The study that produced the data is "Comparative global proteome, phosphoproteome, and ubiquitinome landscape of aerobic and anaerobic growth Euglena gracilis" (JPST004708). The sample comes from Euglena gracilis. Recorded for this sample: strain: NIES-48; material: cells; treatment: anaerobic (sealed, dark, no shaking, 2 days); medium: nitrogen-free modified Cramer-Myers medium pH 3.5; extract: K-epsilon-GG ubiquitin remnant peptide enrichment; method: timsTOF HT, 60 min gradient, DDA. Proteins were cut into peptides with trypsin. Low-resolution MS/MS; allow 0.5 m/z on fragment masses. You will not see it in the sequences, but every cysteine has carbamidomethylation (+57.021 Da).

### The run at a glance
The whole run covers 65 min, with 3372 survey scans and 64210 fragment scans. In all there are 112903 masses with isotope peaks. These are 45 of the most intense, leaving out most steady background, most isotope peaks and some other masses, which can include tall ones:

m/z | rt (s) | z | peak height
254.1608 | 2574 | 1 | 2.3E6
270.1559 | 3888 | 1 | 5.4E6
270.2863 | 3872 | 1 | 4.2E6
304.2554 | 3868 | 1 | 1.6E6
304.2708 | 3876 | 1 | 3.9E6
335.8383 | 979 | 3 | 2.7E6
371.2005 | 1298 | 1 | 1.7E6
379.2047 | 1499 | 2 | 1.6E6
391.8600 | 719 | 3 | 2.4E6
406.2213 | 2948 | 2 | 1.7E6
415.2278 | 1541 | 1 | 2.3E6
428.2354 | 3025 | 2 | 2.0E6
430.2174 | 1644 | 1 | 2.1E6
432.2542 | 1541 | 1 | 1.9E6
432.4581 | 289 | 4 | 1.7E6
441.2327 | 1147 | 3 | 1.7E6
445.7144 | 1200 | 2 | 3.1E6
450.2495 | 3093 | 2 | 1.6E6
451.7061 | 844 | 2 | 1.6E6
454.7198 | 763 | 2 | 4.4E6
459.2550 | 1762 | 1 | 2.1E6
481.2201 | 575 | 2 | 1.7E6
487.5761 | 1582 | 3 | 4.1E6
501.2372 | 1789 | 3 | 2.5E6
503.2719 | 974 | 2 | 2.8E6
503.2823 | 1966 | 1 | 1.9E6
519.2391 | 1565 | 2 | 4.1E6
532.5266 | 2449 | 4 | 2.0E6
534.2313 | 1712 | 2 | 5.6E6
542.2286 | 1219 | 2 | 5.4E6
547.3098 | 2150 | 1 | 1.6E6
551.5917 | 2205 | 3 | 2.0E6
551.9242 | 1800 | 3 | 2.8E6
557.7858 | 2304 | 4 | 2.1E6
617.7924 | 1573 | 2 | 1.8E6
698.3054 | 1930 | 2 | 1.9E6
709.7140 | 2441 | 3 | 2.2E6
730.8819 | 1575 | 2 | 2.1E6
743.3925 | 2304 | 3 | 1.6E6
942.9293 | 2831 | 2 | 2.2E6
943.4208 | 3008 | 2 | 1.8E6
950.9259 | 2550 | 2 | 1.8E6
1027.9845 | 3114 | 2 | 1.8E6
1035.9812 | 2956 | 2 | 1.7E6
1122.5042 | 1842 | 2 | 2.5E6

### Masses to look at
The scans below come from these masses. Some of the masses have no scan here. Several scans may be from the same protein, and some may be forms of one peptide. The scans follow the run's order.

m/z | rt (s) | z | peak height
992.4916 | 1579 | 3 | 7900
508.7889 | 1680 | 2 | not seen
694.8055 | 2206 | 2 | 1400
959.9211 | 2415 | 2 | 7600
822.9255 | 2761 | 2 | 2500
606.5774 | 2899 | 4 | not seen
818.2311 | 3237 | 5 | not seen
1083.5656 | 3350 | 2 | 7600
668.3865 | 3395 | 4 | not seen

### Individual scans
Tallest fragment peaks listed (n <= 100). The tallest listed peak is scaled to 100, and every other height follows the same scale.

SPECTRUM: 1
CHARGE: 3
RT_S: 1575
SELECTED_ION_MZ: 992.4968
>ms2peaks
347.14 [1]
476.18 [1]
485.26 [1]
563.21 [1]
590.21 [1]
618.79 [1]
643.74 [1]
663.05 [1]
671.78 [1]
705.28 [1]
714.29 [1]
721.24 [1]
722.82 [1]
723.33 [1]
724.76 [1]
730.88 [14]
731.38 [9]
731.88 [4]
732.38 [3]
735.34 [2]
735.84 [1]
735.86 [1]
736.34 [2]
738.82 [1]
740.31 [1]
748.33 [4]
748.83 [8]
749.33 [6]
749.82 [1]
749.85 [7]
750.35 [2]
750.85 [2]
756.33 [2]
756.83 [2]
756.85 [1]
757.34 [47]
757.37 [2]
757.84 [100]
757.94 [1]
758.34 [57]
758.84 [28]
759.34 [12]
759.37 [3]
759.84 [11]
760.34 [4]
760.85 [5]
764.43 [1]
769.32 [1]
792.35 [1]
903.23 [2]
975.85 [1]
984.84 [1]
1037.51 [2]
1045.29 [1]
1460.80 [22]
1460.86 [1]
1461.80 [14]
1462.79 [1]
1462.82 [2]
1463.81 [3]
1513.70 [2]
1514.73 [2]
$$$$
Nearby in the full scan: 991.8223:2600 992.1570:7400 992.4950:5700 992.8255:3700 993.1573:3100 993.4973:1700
Best candidate: FFVLYSNLPSAM(+15.99)KAM(+15.99)EKFNGRFFAK - weak
Peak labels: 731.38: y(12)++ | 748.83: b(13)-H2O++ | 757.34: b(6) | 757.84: b(13)++ | 1514.73: b(13)

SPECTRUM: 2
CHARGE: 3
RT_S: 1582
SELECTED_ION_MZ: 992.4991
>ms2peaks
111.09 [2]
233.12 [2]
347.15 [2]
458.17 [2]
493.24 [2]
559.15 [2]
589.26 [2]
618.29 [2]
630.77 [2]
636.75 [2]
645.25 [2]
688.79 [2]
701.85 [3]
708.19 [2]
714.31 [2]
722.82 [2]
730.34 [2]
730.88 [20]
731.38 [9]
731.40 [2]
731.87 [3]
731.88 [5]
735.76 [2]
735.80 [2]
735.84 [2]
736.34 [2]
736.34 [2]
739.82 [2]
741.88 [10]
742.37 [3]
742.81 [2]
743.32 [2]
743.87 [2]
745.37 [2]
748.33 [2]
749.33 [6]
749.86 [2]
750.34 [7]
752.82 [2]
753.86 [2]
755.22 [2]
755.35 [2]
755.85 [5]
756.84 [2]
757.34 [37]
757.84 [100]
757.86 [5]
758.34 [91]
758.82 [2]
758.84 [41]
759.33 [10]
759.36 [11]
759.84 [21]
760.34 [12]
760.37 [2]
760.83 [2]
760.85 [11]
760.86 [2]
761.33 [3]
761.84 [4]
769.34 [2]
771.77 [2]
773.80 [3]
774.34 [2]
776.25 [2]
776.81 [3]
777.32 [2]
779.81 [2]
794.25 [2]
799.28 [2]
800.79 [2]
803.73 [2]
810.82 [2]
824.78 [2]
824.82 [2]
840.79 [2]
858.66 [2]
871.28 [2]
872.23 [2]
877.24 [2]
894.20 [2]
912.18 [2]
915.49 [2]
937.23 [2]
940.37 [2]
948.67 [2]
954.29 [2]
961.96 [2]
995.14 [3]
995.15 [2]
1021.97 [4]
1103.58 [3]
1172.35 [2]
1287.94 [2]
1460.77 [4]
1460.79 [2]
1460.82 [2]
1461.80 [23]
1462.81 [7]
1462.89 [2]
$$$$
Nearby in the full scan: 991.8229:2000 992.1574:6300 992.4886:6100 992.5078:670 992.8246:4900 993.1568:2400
Best candidate: FFVLYSNLPSAM(+15.99)KAM(+15.99)EKFNGRFFAK - weak
Peak labels: 731.38: y(12)++ | 758.34: b(13)++ | 1461.80: y(12) | 1462.81: y(12) 13C

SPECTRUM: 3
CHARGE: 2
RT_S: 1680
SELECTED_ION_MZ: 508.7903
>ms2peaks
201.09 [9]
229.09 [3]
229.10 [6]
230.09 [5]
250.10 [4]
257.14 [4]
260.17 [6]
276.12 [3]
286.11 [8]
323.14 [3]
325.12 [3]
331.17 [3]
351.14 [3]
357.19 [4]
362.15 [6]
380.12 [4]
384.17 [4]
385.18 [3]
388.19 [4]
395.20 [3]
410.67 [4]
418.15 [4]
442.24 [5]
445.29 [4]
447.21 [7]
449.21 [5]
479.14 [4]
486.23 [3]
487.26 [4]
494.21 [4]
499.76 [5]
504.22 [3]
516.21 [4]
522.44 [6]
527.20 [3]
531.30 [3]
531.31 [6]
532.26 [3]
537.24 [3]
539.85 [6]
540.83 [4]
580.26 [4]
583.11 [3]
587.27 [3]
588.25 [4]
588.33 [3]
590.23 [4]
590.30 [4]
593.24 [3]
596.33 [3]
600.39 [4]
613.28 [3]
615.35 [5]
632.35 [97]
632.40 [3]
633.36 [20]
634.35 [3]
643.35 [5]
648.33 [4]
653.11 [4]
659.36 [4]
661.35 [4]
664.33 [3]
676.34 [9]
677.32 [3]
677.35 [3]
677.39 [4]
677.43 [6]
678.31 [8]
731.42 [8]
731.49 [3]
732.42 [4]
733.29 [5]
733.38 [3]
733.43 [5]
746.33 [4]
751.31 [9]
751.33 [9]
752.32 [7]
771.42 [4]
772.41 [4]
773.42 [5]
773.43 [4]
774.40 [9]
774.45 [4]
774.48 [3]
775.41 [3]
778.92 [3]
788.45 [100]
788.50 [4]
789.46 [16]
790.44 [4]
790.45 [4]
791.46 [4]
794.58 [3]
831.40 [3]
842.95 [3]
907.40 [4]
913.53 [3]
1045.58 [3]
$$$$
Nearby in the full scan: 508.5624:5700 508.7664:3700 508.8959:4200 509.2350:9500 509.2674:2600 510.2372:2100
Best candidate: DLGVTSGIVR - very strong
Peak labels: 201.09: a(2) | 229.10: b(2) | 286.11: b(3) | 486.23: b(5) | 531.31: y(5) | 615.35: y(6)-NH3 | 632.35: y(6) | 731.42: y(7) | 771.42: y(8)-NH3 | 788.45: y(8)

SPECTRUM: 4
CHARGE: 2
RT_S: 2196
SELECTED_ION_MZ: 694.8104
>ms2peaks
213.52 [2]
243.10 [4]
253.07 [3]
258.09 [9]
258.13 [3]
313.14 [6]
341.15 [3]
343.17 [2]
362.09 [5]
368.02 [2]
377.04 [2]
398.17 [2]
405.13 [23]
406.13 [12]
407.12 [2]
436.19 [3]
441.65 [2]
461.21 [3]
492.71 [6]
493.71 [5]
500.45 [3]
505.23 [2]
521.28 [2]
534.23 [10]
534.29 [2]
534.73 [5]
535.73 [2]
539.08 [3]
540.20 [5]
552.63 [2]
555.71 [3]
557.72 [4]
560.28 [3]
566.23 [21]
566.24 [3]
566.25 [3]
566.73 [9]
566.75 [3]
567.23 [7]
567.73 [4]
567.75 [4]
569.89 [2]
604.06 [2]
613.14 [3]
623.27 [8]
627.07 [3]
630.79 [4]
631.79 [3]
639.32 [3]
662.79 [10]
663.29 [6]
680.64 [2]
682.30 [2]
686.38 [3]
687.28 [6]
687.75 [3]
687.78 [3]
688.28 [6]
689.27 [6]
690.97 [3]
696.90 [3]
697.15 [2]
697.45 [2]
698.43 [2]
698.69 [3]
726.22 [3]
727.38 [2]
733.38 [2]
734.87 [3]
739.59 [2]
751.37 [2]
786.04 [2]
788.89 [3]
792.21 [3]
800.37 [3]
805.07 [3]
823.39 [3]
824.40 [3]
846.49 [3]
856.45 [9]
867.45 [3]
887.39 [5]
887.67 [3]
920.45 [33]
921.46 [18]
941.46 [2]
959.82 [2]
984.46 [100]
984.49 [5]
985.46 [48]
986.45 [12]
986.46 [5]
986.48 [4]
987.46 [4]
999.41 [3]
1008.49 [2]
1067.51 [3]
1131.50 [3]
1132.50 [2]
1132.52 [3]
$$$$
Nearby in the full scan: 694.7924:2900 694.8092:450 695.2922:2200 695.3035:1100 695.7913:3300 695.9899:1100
Best candidate: unassigned

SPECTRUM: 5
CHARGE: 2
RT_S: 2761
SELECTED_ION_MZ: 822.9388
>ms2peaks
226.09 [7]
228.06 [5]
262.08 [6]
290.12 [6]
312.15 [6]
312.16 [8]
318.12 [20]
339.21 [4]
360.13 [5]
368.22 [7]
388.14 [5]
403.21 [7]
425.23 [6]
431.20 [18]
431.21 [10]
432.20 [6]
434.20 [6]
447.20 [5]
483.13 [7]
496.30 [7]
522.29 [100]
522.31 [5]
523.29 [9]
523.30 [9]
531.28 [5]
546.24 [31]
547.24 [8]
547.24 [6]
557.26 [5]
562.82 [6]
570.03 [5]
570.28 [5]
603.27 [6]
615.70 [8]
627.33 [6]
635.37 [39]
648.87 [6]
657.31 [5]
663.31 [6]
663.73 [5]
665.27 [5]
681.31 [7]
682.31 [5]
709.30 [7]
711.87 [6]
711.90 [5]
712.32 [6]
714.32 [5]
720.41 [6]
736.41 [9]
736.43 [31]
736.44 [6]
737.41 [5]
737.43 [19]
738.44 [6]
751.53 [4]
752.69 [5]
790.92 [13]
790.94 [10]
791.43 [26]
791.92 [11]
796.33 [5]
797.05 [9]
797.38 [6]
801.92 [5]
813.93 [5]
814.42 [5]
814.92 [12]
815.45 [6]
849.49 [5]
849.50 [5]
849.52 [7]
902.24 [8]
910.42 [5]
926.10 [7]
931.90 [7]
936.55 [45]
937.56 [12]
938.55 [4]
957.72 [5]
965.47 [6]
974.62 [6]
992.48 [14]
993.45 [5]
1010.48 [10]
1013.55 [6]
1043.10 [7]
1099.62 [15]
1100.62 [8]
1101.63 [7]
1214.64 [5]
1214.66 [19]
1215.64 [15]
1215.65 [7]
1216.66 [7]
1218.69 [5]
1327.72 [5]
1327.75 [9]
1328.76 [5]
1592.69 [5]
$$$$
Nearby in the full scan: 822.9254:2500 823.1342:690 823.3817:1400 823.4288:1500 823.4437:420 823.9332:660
Best candidate: M(+15.99)GLIDYSITLPIHR - very strong
Peak labels: 290.12: a(3) | 312.16: y(2) | 318.12: b(3) | 403.21: a(4) | 425.23: y(3) | 431.20: b(4) | 522.29: y(4) | 546.24: b(5) | 547.24: b(5) 13C | 635.37: y(5) | 681.31: a(6) | 709.30: b(6) | 736.43: y(6) | 796.33: b(7) | 813.93: parent-H2O++ | 814.92: parent-NH3++ | 849.52: y(7) | 936.55: y(8) | 937.56: y(8) 13C | 992.48: b(9)-H2O | 993.45: b(9)-H2O 13C | 1010.48: b(9) | 1099.62: y(9) | 1100.62: y(9) 13C | 1214.66: y(10) | 1215.64: y(10) 13C | 1327.75: y(11) | 1328.76: y(11) 13C

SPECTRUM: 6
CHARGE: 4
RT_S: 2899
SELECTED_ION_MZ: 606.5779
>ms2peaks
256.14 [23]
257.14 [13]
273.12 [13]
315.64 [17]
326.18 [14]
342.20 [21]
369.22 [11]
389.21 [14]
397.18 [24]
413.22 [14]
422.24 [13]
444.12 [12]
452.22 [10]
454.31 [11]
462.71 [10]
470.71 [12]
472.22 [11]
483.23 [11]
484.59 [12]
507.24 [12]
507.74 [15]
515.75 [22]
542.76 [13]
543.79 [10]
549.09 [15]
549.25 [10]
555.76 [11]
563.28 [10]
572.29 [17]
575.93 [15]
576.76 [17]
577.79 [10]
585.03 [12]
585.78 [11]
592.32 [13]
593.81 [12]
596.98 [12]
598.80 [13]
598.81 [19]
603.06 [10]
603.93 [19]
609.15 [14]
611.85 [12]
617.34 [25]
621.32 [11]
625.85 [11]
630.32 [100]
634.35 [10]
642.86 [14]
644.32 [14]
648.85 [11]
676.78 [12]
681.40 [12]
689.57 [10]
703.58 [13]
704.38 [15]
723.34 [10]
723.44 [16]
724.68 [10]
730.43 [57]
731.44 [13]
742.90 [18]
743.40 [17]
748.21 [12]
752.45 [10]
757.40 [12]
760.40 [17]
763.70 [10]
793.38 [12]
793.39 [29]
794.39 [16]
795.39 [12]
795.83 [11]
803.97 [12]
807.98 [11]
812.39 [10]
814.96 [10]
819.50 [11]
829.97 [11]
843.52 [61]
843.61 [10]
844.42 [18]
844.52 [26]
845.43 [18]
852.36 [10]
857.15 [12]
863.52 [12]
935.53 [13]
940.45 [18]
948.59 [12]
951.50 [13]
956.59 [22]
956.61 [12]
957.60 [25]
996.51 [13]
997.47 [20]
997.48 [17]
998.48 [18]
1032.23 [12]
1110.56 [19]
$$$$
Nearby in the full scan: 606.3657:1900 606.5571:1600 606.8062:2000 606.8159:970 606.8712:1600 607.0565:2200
Best candidate: unknown

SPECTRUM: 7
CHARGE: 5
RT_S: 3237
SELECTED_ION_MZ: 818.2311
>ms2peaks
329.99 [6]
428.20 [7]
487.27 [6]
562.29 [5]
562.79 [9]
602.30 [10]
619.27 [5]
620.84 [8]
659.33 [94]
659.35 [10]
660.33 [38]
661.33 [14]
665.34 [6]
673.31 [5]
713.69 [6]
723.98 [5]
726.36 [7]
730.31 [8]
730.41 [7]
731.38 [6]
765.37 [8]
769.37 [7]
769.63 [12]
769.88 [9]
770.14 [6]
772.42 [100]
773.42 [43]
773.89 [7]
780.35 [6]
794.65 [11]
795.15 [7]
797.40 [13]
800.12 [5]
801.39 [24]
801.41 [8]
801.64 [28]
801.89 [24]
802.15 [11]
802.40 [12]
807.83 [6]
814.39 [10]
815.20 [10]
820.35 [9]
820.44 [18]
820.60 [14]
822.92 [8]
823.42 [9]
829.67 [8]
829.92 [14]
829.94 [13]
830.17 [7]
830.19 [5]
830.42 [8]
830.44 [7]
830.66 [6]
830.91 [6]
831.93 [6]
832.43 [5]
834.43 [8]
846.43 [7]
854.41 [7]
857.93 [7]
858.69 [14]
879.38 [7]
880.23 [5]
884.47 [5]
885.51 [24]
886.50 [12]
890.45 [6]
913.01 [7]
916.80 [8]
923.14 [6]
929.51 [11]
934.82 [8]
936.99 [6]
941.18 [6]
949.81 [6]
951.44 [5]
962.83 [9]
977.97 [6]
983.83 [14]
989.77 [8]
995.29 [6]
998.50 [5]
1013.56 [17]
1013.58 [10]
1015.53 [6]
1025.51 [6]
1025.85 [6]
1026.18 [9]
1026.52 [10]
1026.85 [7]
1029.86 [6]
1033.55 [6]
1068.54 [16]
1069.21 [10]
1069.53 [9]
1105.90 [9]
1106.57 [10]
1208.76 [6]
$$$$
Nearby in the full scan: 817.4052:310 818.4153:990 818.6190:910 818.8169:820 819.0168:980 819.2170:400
Best candidate: MPNIYNSLLIEGKTESGDRLKVVCEVQQLLGDNVVR - strong
Peak labels: 487.27: y(4) | 602.30: y(5) | 619.27: b(5) | 620.84: y(11)++ | 659.33: y(6) | 772.42: y(7) | 773.42: y(7) 13C | 820.44: b(7) | 885.51: y(8) | 886.50: y(8) 13C | 1013.56: y(9) | 1068.54: b(28)+++

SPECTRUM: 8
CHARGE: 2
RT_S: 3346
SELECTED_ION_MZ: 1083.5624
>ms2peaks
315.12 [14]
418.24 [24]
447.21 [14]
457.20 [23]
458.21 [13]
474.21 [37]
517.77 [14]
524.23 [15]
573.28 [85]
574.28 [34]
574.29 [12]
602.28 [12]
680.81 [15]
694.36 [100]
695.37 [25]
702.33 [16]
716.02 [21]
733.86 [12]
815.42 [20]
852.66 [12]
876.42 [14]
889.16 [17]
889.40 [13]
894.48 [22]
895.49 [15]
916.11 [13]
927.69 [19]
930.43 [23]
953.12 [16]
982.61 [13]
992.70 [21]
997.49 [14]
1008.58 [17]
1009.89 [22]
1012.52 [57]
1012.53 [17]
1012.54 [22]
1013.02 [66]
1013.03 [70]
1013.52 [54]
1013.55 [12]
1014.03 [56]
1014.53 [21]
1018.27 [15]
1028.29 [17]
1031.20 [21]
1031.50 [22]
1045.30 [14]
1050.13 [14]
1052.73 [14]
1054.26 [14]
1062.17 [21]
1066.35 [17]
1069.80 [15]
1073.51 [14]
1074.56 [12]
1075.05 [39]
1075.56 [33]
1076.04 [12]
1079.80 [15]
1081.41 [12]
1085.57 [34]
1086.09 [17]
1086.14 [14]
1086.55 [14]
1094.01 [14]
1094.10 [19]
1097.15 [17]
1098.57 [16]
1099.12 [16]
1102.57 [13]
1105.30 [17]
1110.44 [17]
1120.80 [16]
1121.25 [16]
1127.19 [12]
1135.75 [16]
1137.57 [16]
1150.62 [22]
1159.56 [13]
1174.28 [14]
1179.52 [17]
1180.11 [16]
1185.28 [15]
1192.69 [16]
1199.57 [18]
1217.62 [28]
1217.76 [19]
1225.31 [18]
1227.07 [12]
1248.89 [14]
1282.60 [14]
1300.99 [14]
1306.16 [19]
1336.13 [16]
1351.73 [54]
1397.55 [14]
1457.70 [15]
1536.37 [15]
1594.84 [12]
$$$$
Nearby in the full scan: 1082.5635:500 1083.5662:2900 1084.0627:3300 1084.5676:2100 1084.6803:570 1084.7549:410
Best candidate: AAPSFVELDTQLSIFETGIK - very strong
Peak labels: 418.24: y(4) | 474.21: b(5) | 573.28: b(6) | 574.28: b(6) 13C | 694.36: y(6) | 695.37: y(6) 13C | 702.33: b(7) | 815.42: b(8) | 876.42: y(8)-H2O | 894.48: y(8) | 895.49: y(8) 13C | 930.43: b(9) | 1013.03: y(18)++ | 1013.52: b(10)-H2O | 1031.50: b(10) | 1135.75: y(10) | 1159.56: b(11) | 1351.73: y(12)

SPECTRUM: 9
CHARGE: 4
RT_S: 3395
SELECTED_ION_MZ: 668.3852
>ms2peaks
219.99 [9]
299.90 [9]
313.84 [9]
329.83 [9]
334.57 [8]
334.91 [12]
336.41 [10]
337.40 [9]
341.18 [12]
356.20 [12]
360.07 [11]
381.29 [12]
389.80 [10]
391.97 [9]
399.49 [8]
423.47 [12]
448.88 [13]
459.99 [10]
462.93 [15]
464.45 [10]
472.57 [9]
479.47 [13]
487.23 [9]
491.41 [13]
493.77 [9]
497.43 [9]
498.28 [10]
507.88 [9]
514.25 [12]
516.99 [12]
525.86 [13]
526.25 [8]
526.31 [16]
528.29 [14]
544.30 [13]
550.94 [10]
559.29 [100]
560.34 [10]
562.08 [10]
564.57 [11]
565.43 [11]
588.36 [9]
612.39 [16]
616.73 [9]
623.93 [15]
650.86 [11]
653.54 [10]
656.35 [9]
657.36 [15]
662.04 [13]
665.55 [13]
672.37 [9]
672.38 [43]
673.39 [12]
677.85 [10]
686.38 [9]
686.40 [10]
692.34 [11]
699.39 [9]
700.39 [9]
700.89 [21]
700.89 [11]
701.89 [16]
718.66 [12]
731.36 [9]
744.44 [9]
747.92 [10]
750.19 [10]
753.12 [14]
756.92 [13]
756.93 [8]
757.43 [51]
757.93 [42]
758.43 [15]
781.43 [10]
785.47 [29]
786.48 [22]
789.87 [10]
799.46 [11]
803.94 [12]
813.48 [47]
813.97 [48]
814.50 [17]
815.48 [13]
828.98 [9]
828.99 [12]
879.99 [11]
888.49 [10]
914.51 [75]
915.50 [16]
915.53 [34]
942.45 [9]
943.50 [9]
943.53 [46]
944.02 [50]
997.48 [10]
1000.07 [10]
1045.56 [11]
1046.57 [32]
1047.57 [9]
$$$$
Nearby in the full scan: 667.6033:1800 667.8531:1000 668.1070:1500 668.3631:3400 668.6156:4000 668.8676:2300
Best candidate: GGKIGLFGGAGVGKTVLIMELINNIAK - very strong
Peak labels: 356.20: b(4) | 507.88: b(12)++ | 526.31: b(6) | 559.29: y(5) | 560.34: y(5) 13C | 650.86: b(15)++ | 656.35: b(7)-NH3 | 672.38: y(6) | 700.39: b(16)++ | 757.43: b(17)++ | 785.47: y(7) | 813.97: b(18)++ | 828.99: y(15)++ | 914.51: y(8) | 944.02: b(20)++ | 997.48: b(12)-NH3 | 1000.07: b(21)++ or y(20)++ | 1045.56: y(9)

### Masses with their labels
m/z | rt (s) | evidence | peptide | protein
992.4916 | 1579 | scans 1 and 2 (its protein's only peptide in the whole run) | FFVLYSNLPSAM(+15.99)KAM(+15.99)EKFNGRFFAK (uncertain) | PUF60A, if the peptide is right (rests on one peptide)
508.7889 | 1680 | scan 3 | DLGVTSGIVR | Cytoskeletal protein (Q39720)
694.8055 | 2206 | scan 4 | unassigned | -
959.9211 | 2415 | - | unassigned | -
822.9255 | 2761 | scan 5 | M(+15.99)GLIDYSITLPIHR | atpB
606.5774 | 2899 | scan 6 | unassigned | -
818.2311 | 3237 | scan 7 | MPNIYNSLLIEGKTESGDRLKVVCEVQQLLGDNVVR | atpB
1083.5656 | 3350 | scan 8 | AAPSFVELDTQLSIFETGIK | atpB
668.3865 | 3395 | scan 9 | GGKIGLFGGAGVGKTVLIMELINNIAK | atpB

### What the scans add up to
- Scans 5, 7, 8 and 9: 4 peptides of ATP synthase subunit beta, chloroplastic (atpB, P31476, Euglena gracilis). These scans cover residues 29-64, 110-143 and 154-180 of its 480 residues.